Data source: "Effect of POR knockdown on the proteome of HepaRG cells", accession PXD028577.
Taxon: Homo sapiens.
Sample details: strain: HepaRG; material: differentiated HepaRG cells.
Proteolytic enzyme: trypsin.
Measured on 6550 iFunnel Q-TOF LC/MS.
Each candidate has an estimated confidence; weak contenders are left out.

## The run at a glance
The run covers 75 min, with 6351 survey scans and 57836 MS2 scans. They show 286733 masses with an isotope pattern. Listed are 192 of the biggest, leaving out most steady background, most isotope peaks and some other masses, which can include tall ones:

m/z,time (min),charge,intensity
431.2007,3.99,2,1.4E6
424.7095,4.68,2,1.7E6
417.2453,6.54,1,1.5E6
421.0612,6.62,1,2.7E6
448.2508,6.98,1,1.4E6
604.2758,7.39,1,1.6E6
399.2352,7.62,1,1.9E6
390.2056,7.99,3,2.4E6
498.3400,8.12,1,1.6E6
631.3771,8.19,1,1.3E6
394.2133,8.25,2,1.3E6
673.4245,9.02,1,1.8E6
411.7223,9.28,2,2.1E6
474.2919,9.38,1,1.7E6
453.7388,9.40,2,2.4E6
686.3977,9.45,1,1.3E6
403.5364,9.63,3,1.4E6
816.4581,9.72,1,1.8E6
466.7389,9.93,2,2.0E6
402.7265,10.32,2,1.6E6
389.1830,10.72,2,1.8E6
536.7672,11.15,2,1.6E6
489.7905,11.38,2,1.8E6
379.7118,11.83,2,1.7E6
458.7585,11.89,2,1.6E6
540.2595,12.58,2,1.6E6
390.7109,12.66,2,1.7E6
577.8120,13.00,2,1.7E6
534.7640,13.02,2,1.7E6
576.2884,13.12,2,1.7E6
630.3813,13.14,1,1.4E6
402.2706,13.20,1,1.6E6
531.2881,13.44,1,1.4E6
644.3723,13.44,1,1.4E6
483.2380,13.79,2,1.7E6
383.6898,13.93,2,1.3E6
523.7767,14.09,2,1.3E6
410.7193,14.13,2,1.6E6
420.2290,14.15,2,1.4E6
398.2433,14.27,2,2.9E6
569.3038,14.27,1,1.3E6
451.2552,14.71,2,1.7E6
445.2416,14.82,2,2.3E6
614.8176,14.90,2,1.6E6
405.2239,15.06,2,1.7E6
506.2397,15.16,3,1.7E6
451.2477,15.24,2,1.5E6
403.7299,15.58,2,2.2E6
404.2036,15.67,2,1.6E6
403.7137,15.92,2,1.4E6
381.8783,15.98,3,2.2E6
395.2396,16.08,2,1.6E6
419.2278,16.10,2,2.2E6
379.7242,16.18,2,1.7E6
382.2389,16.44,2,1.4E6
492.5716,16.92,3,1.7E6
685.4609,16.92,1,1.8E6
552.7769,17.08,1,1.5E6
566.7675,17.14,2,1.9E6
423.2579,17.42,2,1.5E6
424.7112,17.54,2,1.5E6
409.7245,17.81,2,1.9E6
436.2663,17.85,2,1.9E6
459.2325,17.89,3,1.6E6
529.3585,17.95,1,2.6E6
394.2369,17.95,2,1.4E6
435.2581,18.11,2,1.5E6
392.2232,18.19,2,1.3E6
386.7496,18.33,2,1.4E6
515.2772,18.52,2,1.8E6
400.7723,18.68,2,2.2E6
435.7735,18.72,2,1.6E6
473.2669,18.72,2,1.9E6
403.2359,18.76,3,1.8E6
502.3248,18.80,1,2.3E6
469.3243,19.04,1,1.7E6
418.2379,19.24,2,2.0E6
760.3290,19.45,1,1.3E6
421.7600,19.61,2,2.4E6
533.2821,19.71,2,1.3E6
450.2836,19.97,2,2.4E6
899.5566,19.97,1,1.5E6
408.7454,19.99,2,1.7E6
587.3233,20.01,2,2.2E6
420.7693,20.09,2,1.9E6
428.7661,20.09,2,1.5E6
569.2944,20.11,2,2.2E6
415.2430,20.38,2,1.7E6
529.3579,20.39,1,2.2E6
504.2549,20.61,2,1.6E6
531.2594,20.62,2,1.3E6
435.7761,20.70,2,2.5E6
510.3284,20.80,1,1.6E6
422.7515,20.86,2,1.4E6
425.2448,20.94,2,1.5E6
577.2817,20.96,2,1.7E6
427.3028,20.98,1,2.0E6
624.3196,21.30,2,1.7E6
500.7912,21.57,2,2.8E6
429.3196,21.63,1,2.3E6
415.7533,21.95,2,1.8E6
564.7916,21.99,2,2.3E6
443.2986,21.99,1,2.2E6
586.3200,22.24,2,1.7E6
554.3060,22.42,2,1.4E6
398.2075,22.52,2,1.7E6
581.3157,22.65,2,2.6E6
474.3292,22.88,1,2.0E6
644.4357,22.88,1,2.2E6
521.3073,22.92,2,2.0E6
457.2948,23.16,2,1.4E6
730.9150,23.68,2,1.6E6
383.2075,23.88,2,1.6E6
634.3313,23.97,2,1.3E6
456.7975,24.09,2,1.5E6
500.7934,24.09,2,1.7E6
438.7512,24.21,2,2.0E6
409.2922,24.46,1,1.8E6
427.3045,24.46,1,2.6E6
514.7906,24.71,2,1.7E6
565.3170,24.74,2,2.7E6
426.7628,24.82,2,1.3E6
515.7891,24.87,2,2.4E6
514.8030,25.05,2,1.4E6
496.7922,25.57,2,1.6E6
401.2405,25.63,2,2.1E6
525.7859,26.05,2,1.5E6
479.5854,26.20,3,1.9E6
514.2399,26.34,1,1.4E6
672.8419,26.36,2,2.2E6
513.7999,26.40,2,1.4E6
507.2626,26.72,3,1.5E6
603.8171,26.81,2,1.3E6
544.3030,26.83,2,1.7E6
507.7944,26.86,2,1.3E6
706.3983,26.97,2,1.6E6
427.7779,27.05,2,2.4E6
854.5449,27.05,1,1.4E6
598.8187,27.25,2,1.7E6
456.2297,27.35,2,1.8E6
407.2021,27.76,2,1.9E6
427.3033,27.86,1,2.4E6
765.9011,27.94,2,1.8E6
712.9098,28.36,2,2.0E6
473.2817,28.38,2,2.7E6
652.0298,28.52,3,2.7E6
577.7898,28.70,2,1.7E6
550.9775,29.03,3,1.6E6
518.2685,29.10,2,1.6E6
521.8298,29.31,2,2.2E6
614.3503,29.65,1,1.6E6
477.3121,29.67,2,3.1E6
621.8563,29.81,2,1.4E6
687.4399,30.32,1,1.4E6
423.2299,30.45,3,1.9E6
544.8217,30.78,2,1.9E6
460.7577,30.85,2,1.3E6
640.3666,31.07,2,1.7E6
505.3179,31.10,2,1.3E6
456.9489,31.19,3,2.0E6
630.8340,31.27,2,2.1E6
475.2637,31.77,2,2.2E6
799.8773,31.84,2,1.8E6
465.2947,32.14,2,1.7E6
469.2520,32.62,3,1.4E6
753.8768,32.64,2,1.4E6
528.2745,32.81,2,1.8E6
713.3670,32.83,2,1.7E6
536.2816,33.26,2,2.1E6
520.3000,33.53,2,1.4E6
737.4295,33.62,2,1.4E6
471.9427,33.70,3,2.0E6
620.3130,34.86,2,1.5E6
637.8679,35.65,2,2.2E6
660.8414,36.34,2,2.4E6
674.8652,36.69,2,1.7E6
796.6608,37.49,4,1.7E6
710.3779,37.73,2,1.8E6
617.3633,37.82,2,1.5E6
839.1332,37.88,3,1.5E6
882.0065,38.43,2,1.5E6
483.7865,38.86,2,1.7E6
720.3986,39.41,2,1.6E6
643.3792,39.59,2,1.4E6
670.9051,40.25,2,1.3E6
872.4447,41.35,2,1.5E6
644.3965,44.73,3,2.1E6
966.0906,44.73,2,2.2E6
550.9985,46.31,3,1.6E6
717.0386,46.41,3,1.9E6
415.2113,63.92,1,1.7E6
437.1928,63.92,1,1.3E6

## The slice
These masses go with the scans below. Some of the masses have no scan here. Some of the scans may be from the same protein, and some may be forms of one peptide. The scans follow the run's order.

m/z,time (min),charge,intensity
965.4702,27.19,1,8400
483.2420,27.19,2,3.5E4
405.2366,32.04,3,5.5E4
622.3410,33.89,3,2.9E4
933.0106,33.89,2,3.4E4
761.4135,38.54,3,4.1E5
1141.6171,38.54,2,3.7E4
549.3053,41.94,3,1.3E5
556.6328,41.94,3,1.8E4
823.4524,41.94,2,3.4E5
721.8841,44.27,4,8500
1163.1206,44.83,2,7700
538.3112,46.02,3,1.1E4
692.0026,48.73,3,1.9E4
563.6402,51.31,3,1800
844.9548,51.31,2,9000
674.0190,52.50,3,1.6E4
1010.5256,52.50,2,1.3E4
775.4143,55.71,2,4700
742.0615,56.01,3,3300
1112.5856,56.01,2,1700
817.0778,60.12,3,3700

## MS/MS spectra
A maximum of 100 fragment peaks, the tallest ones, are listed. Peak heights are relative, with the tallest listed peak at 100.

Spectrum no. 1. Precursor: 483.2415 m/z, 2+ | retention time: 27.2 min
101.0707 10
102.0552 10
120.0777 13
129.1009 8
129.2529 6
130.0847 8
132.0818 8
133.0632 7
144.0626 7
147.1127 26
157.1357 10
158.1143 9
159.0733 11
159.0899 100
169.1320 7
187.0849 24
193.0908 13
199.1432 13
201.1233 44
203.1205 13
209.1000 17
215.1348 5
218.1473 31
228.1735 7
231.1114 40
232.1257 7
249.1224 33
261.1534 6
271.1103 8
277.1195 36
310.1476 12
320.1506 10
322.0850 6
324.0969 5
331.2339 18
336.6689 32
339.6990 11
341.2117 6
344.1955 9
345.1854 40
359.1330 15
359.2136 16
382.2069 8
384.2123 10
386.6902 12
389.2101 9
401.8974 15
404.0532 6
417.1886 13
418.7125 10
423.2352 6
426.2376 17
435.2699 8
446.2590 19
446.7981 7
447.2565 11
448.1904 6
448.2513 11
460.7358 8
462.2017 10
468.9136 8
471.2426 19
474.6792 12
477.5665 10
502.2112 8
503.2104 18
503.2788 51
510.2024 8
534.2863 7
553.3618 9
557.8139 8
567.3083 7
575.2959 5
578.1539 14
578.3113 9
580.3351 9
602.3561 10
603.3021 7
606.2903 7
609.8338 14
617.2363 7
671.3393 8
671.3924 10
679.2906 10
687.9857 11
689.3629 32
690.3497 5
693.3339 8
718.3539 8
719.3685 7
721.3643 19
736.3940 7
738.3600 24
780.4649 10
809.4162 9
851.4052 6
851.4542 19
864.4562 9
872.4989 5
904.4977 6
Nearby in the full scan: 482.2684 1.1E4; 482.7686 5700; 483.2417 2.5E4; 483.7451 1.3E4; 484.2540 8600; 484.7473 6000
Fragment ions:
a1 102.0552
y1-H2O 129.1009
y1-NH3 130.0847
y1 147.1127
immonium W 159.0899
y2-NH3 201.1233
y2 218.1473
a2 249.1224
b2 277.1195
y3 331.2339
y6-NH3++ 336.6689
y6++ 345.1854
WGD internal 359.1330
y7++ 418.7125
y4 446.2590
b4-H2O 502.2112
y5 503.2788
b5-H2O 617.2363
y6-H2O 671.3393
y6 689.3629
Suggested sequence: EFWGDIAK (near certain)

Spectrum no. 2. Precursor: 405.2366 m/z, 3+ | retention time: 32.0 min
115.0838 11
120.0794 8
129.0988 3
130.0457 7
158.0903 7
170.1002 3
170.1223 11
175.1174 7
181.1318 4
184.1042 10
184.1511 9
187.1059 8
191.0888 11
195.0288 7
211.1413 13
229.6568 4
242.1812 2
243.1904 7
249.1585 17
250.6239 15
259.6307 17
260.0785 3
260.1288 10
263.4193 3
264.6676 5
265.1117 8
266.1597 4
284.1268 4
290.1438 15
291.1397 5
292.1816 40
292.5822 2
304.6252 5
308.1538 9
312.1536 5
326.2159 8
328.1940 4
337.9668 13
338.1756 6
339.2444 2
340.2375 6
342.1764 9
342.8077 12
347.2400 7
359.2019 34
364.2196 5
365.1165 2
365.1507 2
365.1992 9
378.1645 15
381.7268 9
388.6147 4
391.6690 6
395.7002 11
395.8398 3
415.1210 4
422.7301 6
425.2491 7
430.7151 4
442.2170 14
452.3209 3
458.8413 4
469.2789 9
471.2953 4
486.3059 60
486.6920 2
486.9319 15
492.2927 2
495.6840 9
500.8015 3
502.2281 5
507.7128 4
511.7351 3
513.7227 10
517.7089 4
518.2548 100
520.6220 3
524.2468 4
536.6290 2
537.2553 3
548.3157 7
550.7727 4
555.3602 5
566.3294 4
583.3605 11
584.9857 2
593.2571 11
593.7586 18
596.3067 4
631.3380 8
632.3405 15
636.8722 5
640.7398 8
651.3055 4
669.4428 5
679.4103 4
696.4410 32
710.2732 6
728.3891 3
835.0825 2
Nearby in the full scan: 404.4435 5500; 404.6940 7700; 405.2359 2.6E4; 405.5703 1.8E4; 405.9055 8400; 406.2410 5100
Fragment ions:
immonium F 120.0794
y1-NH3 158.0903
b3++ 170.1223
y1 175.1174
y4-H2O++ 250.6239
y4++ 259.6307
y2 290.1438
b5++ 292.1816
b4-NH3 469.2789
FPII internal 471.2953
b4 486.3059
y4 518.2548
a5 555.3602
b5-NH3 566.3294
b5 583.3605
y5 631.3380
b6-NH3 679.4103
b6 696.4410
y6 728.3891
Suggested sequence: KLPFPIIDDR (near certain)

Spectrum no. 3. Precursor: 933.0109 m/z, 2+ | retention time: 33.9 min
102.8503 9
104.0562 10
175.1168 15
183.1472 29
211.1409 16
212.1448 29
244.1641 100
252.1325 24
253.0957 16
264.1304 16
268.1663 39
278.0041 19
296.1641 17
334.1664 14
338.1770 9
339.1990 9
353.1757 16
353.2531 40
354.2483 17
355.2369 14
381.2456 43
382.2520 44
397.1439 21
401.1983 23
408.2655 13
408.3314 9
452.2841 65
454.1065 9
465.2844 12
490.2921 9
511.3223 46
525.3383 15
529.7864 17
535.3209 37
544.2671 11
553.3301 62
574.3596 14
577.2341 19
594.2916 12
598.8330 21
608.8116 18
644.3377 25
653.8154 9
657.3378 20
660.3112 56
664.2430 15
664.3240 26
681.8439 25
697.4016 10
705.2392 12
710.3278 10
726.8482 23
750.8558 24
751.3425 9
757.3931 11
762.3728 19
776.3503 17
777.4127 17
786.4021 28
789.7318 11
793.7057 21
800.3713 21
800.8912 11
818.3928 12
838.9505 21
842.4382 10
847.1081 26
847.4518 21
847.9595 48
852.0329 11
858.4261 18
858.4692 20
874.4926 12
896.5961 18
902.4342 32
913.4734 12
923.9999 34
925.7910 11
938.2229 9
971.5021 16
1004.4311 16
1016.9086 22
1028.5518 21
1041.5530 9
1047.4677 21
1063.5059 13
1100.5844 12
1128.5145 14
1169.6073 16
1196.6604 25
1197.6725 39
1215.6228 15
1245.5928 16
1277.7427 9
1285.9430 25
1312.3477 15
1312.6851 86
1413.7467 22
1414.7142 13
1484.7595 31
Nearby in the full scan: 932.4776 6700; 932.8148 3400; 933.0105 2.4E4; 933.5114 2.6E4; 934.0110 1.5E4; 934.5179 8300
Fragment ions:
y2 244.1641
b3 268.1663
GPIA internal 339.1990
a4 353.2531
b4 381.2456
b5 452.2841
y5 511.3223
a6 525.3383
b6-H2O 535.3209
b6 553.3301
y16-H2O++ 838.9505
y16++ 847.9595
precursor-H2O++ 923.9999
b10 1041.5530
y10 1100.5844
b11 1169.6073
y11 1215.6228
y12 1312.6851
y13 1413.7467
y14 1484.7595
Suggested sequence: IGPIATPDYIQNAPGLPK (near certain)

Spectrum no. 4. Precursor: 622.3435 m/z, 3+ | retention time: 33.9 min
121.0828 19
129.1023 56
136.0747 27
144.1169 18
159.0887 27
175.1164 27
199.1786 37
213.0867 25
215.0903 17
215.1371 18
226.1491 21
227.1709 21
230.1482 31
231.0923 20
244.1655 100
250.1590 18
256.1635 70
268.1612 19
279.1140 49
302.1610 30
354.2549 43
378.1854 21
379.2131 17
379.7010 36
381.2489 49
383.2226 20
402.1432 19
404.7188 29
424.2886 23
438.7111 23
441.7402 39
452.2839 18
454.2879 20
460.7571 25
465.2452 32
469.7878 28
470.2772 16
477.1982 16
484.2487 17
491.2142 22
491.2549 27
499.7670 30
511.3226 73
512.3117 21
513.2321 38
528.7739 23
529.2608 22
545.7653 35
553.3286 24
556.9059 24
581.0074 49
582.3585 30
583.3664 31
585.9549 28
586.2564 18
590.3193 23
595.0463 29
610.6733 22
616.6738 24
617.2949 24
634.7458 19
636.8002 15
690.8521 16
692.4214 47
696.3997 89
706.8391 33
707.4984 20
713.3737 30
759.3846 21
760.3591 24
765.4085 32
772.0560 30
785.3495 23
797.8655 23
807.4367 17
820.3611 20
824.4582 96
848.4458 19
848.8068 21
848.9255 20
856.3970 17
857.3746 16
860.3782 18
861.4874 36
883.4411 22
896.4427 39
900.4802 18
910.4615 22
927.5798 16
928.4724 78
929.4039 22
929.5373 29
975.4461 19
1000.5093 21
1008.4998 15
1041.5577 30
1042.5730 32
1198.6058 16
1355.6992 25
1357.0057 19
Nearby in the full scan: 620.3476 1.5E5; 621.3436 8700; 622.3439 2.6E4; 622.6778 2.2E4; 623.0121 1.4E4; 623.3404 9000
The same neutral mass as scan 3, at another charge and at about the same time. Recurring here: that scan's b3, b4, b5, b6, b10, y2 and y5.
Fragment ions:
y1-H2O 129.1023
immonium Y 136.0747
y2 244.1655
y5++ 256.1635
b3 268.1612
b4 381.2489
a5 424.2886
b5 452.2839
y9-NH3++ 460.7571
TPDY internal 477.1982
y5 511.3226
b6 553.3286
y6 582.3585
y7 696.3997
b8 765.4085
y8-NH3 807.4367
y8 824.4582
a9 900.4802
b9-H2O 910.4615
b9 928.4724
b10 1041.5577
y11-NH3 1198.6058
Suggested sequence: IGPIATPDYIQNAPGLPK (near certain)

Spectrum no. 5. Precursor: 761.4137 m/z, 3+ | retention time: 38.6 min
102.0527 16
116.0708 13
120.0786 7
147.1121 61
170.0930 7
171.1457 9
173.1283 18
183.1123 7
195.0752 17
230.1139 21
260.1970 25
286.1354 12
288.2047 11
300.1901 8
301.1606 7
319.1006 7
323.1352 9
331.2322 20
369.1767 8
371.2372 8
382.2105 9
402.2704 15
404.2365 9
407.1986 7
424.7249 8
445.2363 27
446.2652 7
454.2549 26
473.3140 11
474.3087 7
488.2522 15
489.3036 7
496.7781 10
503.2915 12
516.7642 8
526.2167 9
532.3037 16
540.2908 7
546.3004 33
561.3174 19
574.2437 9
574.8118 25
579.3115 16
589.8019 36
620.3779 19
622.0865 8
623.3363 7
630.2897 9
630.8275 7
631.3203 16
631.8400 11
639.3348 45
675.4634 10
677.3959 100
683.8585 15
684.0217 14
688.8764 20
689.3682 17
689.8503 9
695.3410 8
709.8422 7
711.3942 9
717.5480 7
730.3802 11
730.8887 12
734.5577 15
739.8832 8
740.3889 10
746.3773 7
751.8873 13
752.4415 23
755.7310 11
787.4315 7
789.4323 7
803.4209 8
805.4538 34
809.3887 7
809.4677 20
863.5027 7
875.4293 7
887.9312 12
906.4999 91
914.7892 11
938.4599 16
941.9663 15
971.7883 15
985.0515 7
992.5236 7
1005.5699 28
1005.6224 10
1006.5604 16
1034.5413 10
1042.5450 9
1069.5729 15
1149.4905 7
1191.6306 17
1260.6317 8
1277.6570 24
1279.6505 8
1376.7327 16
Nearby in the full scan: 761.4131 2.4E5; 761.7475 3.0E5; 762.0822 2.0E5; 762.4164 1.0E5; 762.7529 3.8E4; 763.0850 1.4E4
Fragment ions:
immonium F 120.0786
y1 147.1121
TQ internal 230.1139
y2 260.1970
y3 331.2322
LGPN internal 382.2105
y4 402.2704
y9-NH3++ 445.2363
y5 473.3140
y10++ 503.2915
b5 540.2908
b11++ 546.3004
b12++ 574.8118
y6 620.3779
b13-NH3++ 630.8275
y13++ 631.8400
b13++ 639.3348
y7 677.3959
b14++ 688.8764
b15-H2O++ 730.3802
b15-NH3++ 730.8887
b7 752.4415
precursor-NH3+++ 755.7310
b16++ 803.4209
y8 805.4538
b8 809.4677
y9 906.4999
y10 1005.5699
y21++ 1042.5450
y12 1191.6306
b13-NH3 1260.6317
b13 1277.6570
b14 1376.7327
Suggested sequence: VVGFHVLGPNAGEVTQGFAAALK (near certain)

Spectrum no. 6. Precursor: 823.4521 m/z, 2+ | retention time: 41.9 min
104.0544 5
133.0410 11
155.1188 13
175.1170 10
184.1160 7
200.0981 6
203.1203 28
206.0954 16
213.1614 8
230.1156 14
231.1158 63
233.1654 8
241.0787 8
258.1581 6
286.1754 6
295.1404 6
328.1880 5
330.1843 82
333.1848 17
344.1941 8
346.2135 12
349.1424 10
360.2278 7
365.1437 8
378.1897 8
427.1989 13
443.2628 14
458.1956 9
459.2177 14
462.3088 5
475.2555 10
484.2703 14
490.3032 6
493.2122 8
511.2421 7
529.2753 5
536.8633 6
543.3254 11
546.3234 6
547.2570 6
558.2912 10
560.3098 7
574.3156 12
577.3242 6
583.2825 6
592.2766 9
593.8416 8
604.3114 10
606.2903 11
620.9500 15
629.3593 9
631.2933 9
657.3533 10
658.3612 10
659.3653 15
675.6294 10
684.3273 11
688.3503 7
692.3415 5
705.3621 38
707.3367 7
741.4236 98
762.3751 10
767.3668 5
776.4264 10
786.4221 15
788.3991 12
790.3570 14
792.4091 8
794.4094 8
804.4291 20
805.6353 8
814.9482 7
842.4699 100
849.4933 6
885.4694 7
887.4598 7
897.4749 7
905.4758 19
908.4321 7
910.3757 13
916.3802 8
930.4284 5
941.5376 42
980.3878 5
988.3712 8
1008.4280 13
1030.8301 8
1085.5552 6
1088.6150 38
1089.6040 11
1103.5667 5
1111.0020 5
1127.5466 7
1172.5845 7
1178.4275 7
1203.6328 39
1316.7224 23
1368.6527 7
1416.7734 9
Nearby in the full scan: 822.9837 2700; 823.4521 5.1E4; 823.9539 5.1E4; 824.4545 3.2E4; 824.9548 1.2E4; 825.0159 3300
Fragment ions:
immonium M 104.0544
y1 175.1170
a2 203.1203
b2 231.1158
y2-H2O 258.1581
VLD internal 328.1880
b3 330.1843
y3 333.1848
b4 443.2628
VLDF internal 475.2555
y5 543.3254
b5 558.2912
b6 705.3621
y7 741.4236
b7-H2O 786.4221
b7 804.4291
precursor-NH3++ 814.9482
y8 842.4699
b8-H2O 887.4598
b8 905.4758
y9 941.5376
b10-H2O 1085.5552
y10 1088.6150
b10 1103.5667
y11 1203.6328
y12 1316.7224
Suggested sequence: VMVLDFVTPTPLGTR (near certain)

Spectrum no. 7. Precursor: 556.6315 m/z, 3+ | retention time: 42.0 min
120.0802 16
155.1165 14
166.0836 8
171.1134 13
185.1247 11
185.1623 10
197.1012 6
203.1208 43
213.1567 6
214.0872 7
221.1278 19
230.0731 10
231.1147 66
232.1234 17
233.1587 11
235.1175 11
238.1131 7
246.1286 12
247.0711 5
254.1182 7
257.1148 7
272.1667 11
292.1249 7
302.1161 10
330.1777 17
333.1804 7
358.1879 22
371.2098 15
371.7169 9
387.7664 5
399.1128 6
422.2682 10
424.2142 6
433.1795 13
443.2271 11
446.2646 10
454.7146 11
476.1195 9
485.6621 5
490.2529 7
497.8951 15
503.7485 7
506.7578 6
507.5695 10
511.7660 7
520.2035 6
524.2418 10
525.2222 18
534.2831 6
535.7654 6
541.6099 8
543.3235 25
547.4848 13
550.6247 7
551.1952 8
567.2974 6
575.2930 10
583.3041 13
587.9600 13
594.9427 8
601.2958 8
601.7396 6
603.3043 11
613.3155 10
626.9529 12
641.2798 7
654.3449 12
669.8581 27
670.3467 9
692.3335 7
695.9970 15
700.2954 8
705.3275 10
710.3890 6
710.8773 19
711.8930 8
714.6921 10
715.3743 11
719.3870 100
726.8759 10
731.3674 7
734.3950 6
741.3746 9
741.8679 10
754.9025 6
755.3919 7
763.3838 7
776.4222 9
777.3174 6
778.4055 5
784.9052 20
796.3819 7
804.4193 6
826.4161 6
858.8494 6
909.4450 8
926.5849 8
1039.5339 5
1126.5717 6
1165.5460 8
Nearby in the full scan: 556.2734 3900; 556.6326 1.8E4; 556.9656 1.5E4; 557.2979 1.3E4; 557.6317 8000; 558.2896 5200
Against scan 6, the neutral mass is about 21.98 Da heavier. Recurring here: scan 6's b2 and y5. Moved by the same mass: scan 6's b7 to 826.4161.
Fragment ions:
immonium F 120.0802
a2 203.1208
b2 231.1147
y5++ 272.1667
y7++ 371.2098
y4 446.2646
y5 543.3235
precursor-H2O+++ 550.6247
y11++ 613.3155
y12++ 669.8581
y13-H2O++ 710.3890
y13-NH3++ 710.8773
y13++ 719.3870
y14++ 784.9052
b7 826.4161
b8-H2O 909.4450
Suggested sequence: VMVLDFVTPTPLGTR plus a sodium ion in place of a proton (+21.982 Da), site not determined (very likely)

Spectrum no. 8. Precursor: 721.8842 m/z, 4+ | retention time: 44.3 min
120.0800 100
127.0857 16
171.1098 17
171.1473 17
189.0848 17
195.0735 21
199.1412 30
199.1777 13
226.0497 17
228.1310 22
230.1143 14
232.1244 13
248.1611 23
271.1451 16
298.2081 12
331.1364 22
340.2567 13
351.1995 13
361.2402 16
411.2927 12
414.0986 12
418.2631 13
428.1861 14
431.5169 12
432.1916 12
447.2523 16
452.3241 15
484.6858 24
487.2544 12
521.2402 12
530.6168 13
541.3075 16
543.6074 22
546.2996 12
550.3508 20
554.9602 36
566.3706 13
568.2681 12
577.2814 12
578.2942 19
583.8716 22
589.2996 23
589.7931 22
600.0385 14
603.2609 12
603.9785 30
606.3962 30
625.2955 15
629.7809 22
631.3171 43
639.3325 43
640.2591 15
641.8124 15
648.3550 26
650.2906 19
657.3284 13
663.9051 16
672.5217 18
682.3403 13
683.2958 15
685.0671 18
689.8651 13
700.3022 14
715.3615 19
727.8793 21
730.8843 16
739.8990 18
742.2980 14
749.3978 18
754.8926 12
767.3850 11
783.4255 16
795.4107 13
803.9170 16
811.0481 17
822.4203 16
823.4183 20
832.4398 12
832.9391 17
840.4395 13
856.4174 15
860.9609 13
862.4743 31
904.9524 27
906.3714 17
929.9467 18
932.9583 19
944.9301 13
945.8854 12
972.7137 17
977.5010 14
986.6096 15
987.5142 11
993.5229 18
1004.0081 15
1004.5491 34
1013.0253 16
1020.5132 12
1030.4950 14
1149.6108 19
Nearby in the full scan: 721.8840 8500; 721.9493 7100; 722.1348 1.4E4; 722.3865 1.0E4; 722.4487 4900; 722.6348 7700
Fragment ions:
immonium F 120.0800
a2 171.1473
b2 199.1412
y2 248.1611
y3 361.2402
y4 418.2631
C[Carbamidomethyl]GLT internal 432.1916
b11++ 546.2996
PNAGEV internal 568.2681
y5 578.2942
b13++ 639.3325
b15-NH3++ 730.8843
y6 749.3978
y14++ 754.8926
y15-H2O++ 795.4107
b17-NH3++ 823.4183
y7 862.4743
y9-NH3 987.5142
y9 1004.5491
Suggested sequence: VVGFHVLGPNAGEVTQGFAAALK[Carbamyl]C[Carbamidomethyl]GLTK (toss-up)

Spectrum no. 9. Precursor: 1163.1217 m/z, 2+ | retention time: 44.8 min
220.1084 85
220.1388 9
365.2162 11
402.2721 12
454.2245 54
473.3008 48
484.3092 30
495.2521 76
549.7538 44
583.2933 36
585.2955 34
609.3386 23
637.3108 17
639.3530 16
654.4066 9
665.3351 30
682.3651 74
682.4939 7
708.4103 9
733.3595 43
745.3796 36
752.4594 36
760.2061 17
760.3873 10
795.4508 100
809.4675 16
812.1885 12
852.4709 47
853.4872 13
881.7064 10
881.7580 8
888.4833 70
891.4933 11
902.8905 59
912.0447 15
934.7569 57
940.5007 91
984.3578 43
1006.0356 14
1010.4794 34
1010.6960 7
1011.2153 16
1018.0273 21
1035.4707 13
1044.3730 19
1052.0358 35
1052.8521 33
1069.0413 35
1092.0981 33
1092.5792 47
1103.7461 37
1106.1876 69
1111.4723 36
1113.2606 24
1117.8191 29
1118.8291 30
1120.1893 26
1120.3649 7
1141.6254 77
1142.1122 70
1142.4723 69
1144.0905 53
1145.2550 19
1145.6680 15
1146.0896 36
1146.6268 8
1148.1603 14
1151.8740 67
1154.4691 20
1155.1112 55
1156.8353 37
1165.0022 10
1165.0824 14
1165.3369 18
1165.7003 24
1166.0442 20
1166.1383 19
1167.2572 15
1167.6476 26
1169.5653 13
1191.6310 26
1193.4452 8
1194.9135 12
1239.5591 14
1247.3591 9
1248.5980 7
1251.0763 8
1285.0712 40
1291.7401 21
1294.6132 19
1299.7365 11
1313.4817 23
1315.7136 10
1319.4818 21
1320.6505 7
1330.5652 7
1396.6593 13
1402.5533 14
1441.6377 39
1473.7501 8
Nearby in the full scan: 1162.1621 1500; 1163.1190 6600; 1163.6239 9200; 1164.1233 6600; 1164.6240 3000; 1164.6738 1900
Fragment ions:
y4 402.2721
y5 473.3008
b5 583.2933
b6 682.3651
b7 795.4508
b8 852.4709
y9-H2O 888.4833
y19++ 940.5007
y22++ 1092.0981
b12 1191.6310
b13 1320.6505
y15 1473.7501
Suggested sequence: [Carbamyl]-VVGFHVLGPNAGEVTQGFAAALK (long shot)

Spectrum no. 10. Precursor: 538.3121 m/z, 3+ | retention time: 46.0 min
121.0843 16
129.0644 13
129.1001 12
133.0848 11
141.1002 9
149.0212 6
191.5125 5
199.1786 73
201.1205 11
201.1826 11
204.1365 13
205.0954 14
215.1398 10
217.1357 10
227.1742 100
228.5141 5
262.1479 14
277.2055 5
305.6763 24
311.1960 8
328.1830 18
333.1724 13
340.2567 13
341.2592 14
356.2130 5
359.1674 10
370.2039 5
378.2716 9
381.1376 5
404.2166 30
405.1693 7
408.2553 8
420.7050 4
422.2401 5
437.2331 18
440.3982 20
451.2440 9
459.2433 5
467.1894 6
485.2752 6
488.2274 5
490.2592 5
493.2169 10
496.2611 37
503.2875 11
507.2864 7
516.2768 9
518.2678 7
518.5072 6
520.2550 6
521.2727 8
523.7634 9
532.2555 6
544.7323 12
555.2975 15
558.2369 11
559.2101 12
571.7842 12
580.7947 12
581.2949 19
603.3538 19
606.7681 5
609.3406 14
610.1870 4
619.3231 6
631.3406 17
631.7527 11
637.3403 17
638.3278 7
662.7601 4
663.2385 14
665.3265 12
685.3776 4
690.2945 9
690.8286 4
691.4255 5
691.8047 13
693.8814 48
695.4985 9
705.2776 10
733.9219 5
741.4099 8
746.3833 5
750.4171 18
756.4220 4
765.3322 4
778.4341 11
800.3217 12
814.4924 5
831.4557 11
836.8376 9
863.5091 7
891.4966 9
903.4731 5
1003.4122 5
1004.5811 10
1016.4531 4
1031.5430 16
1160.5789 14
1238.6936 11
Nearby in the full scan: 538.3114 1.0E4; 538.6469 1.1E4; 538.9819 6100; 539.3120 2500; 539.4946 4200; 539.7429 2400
Fragment ions:
a2 199.1786
b2 227.1742
y2 262.1479
b3 340.2567
y6-NH3++ 370.2039
y4 496.2611
y8++ 516.2768
y9-H2O++ 571.7842
y9++ 580.7947
y5 609.3406
y10++ 637.3403
y11-NH3++ 685.3776
y11++ 693.8814
y12-H2O++ 741.4099
y12++ 750.4171
y6 756.4220
y7 903.4731
b8 1004.5811
y8 1031.5430
y9 1160.5789
Suggested sequence: ILLLEQFFLPHSR (near certain)

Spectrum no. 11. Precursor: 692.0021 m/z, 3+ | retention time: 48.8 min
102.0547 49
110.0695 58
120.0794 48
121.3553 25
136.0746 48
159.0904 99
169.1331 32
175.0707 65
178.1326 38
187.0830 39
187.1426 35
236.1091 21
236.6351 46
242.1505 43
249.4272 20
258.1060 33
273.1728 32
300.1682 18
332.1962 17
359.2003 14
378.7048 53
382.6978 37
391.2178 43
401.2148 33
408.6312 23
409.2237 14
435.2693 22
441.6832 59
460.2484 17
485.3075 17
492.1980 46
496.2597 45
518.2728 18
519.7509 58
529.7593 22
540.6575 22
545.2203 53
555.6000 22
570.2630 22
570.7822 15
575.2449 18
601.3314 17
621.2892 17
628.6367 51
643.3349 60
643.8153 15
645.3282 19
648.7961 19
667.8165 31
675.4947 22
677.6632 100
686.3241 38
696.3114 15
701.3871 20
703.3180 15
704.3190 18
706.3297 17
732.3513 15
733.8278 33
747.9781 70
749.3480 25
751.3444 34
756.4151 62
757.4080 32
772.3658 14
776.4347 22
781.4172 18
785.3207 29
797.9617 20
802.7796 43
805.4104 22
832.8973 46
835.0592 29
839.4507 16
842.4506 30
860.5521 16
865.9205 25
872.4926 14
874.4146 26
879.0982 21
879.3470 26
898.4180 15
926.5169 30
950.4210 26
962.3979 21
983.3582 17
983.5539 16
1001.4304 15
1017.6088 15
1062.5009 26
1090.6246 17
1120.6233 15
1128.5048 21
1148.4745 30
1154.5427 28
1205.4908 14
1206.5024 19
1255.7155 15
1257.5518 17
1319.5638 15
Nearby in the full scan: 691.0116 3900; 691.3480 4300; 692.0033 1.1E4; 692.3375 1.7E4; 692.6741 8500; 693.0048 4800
Fragment ions: no ion series assigned
Suggested sequence: unidentified

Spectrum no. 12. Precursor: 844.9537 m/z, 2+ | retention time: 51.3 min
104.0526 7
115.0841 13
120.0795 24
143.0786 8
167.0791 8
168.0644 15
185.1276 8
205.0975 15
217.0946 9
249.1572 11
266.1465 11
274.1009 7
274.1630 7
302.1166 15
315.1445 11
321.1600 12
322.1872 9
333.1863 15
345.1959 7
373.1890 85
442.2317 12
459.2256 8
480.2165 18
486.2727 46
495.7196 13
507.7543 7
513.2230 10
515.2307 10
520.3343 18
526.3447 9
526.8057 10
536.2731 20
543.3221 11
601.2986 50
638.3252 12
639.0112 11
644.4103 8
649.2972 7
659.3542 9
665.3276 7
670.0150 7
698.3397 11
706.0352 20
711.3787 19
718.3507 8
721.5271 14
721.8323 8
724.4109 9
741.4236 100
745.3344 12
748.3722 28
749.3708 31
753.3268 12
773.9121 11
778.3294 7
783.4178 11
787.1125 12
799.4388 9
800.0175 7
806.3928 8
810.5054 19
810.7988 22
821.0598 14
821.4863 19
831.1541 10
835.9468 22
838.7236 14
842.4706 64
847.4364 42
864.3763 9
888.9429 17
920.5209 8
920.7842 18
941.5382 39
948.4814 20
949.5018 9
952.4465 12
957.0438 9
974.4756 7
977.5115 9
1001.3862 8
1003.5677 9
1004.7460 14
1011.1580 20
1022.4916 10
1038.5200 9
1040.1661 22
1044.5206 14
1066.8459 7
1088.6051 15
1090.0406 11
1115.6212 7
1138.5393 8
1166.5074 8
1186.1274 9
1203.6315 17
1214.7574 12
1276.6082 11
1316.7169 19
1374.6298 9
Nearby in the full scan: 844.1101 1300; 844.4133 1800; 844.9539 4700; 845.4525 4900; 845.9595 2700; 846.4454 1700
Against scan 6, this peptide measures about 43.00 Da heavier. Shared peaks include that scan's y3, y5, y7, y8, y9, y10, y11 and y12. Moved by the same mass: scan 6's b3 to 373.1890, b4 to 486.2727, b5 to 601.2986, b6 to 748.3722, b7 to 847.4364.
Fragment ions:
immonium M 104.0526
immonium F 120.0795
y3 333.1863
a3 345.1959
b3 373.1890
MVLD internal 459.2256
b4 486.2727
y5 543.3221
b5 601.2986
y7 741.4236
b6 748.3722
y14++ 773.9121
precursor-H2O++ 835.9468
y8 842.4706
b7 847.4364
y9 941.5382
b8 948.4814
y10 1088.6051
y11 1203.6315
y12 1316.7169
Suggested sequence: [Carbamyl]-VMVLDFVTPTPLGTR (very likely)

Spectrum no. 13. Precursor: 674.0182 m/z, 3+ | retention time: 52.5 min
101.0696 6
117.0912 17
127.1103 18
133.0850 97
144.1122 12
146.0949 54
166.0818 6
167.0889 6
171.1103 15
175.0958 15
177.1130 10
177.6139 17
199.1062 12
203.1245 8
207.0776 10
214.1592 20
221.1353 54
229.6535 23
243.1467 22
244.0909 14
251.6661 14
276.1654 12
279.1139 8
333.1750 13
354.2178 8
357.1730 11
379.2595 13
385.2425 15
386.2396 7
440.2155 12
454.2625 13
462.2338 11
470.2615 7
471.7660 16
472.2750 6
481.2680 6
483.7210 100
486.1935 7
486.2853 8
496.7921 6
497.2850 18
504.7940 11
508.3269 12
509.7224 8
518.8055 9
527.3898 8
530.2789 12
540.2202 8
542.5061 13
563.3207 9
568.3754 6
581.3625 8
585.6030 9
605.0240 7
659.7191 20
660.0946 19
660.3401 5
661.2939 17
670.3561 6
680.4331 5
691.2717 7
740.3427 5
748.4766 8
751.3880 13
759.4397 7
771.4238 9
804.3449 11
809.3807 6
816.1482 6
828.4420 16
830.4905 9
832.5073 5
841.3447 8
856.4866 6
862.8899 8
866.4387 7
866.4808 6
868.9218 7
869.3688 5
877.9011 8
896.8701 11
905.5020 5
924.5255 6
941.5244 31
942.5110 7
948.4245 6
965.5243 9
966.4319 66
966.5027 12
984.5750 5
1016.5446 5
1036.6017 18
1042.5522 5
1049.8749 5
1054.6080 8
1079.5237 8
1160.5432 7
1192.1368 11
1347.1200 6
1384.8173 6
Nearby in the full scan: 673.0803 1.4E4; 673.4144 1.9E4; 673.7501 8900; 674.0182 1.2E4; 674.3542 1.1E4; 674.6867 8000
Fragment ions:
immonium Q 101.0696
b2 171.1103
y2 276.1654
LDQ internal 357.1730
b4 385.2425
b5-H2O 454.2625
y4 462.2338
LLDQ internal 470.2615
b5 472.2750
y8++ 483.7210
b7-H2O 680.4331
PEMFAD internal 691.2717
y6 740.3427
y15++ 868.9218
y7 869.3688
b9 941.5244
y8-H2O 948.4245
y8 966.4319
y17-NH3++ 966.5027
b10-H2O 1036.6017
b10 1054.6080
y9 1079.5237
Suggested sequence: AVITSLLDQIPEMFADTR (near certain)

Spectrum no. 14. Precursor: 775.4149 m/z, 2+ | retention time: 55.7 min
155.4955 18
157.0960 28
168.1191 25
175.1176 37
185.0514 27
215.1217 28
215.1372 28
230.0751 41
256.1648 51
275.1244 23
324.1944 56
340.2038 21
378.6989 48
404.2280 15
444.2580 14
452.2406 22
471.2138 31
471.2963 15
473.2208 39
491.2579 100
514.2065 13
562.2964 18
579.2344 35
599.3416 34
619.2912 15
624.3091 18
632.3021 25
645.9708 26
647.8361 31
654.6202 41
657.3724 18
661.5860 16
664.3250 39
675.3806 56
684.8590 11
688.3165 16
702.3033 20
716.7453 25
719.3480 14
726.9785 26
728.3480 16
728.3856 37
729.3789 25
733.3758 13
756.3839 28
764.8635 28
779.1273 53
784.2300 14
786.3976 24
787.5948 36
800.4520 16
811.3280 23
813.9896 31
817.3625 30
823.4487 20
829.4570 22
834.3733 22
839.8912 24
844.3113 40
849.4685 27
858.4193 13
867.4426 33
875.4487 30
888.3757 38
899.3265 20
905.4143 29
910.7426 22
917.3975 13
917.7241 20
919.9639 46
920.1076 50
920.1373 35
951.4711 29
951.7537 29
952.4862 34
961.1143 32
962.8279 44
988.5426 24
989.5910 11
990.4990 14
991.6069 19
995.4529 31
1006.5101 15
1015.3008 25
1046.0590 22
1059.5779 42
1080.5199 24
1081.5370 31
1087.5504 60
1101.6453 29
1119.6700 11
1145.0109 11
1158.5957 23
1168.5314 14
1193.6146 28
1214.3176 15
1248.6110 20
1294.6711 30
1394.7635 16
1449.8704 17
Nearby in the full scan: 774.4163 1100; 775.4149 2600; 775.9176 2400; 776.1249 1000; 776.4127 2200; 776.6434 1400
Fragment ions:
b1 157.0960
y1 175.1176
b2 256.1648
y3 404.2280
y4 491.2579
y5 562.2964
b5 599.3416
y11++ 647.8361
y6-H2O 657.3724
y6 675.3806
b6 728.3856
b7 875.4487
y8 951.4711
b8 988.5426
b9 1059.5779
y9 1080.5199
y10 1193.6146
y11 1294.6711
Suggested sequence: [Carbamyl]-LVTLEEFLASTQR (very likely)

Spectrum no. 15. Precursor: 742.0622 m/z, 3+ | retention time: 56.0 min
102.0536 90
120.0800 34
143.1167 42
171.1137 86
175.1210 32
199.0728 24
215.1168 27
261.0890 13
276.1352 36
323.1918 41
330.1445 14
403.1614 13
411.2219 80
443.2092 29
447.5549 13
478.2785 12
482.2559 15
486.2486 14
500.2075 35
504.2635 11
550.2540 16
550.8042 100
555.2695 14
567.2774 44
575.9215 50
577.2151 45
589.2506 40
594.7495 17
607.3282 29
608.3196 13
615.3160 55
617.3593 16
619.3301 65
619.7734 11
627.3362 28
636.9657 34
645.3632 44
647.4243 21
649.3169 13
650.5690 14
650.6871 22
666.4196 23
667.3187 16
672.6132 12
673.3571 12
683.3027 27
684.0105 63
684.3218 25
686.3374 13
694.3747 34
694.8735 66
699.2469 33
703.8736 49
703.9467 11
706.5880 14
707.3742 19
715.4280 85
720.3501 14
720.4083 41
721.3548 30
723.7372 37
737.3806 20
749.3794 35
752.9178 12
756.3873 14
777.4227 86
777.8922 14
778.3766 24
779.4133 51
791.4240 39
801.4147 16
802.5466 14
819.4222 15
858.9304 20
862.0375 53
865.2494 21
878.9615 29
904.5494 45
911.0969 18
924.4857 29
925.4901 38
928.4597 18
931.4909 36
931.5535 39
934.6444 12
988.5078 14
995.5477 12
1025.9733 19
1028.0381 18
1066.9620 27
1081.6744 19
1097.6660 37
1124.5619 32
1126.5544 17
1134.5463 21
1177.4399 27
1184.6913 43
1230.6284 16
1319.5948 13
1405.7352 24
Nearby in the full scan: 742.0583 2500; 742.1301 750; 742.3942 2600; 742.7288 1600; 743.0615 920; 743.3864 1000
Fragment ions:
immonium E 102.0536
immonium F 120.0800
a2 143.1167
b2 171.1137
y1 175.1210
AFG internal 276.1352
PALE internal 411.2219
y4 478.2785
b6-H2O 589.2506
y5 607.3282
y11++ 619.3301
y13-H2O++ 694.3747
y13-NH3++ 694.8735
b7 720.3501
y6 720.4083
y14++ 752.9178
y7 777.4227
a8 791.4240
b8-H2O 801.4147
b8 819.4222
y8 924.4857
y9 995.5477
y10 1124.5619
y13 1405.7352
Suggested sequence: AVFSDSLVPALEAFGLEGVFR (near certain)

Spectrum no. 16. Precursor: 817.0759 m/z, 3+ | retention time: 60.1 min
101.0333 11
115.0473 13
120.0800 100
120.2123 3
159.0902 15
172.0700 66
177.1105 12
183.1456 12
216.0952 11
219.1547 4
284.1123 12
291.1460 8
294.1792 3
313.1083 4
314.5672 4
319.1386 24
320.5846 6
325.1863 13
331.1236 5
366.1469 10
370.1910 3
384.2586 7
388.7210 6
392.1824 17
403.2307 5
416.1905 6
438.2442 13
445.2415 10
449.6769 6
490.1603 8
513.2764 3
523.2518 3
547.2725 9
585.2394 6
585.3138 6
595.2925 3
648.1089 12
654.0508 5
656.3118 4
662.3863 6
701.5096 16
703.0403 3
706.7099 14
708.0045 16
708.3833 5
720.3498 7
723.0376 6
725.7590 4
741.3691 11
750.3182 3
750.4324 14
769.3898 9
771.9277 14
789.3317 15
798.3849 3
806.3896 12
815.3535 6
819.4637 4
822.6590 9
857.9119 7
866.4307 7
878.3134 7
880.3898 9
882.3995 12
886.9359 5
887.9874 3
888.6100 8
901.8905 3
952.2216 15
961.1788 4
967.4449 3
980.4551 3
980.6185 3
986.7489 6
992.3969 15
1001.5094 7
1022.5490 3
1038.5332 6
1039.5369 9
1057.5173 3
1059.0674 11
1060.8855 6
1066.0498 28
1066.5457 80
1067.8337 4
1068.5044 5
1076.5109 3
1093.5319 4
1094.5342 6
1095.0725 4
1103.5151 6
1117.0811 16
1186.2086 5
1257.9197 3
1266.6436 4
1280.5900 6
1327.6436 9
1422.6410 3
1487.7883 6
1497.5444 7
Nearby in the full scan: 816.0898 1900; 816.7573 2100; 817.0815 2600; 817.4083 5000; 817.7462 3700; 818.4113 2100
Fragment ions:
b1 101.0333
immonium F 120.0800
immonium W 159.0902
b2 172.0700
a3 291.1460
PPV internal 294.1792
b3 319.1386
NPI internal 325.1863
YLD internal 392.1824
b4 416.1905
PIAY internal 445.2415
y8++ 547.2725
y12++ 769.3898
b7 798.3849
y7 980.4551
y17-NH3++ 1057.5173
y17++ 1066.0498
y8-NH3 1076.5109
y8 1093.5319
y10 1327.6436
Suggested sequence: [Carbamyl]-GAFPPVWNPIAYLDYNNLWR (toss-up)

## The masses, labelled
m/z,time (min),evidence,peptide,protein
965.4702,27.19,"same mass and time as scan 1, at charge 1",EFWGDIAK,ACSS2
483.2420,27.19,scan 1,EFWGDIAK,ACSS2
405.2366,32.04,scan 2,KLPFPIIDDR,PRDX6
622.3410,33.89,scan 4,IGPIATPDYIQNAPGLPK,ACSS2
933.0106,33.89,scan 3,IGPIATPDYIQNAPGLPK,ACSS2
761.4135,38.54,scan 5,VVGFHVLGPNAGEVTQGFAAALK,TXNRD1
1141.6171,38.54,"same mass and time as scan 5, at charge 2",VVGFHVLGPNAGEVTQGFAAALK,TXNRD1
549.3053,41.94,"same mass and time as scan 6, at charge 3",VMVLDFVTPTPLGTR,TXNRD1
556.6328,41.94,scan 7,"VMVLDFVTPTPLGTR and a sodium ion in place of a proton (+21.982 Da), position not fixed by the fragments",TXNRD1
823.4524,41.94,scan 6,VMVLDFVTPTPLGTR,TXNRD1
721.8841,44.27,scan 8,VVGFHVLGPNAGEVTQGFAAALK[Carbamyl]C[Carbamidomethyl]GLTK (only a guess),"TXNRD1, if the peptide is right"
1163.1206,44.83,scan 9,[Carbamyl]-VVGFHVLGPNAGEVTQGFAAALK (only a guess),"TXNRD1, if the peptide is right"
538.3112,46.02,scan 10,ILLLEQFFLPHSR,PIPOX
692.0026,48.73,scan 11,unknown,-
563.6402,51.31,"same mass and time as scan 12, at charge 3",[Carbamyl]-VMVLDFVTPTPLGTR,TXNRD1
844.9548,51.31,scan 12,[Carbamyl]-VMVLDFVTPTPLGTR,TXNRD1
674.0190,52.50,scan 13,AVITSLLDQIPEMFADTR,SEC24C
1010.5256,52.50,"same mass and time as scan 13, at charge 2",AVITSLLDQIPEMFADTR,SEC24C
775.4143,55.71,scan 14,[Carbamyl]-LVTLEEFLASTQR,NUCB1
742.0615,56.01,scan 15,AVFSDSLVPALEAFGLEGVFR,PDE12
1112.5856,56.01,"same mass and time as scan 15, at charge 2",AVFSDSLVPALEAFGLEGVFR,PDE12
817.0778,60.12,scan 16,[Carbamyl]-GAFPPVWNPIAYLDYNNLWR (only a guess),"MAOA, if the peptide is right"

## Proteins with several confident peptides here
- Scans 1, 3 and 4: 2 peptides of Acetyl-coenzyme A synthetase, cytoplasmic (ACSS2, Q9NR19). These scans cover residues 60-67 and 639-656 of its 701 residues.
- Scans 5, 6, 7 and 12: 2 peptides of Thioredoxin reductase 1, cytoplasmic (TXNRD1, Q16881). These scans cover residues 188-202 and 585-607 of its 649 residues. Scans 8 and 9 may belong here too.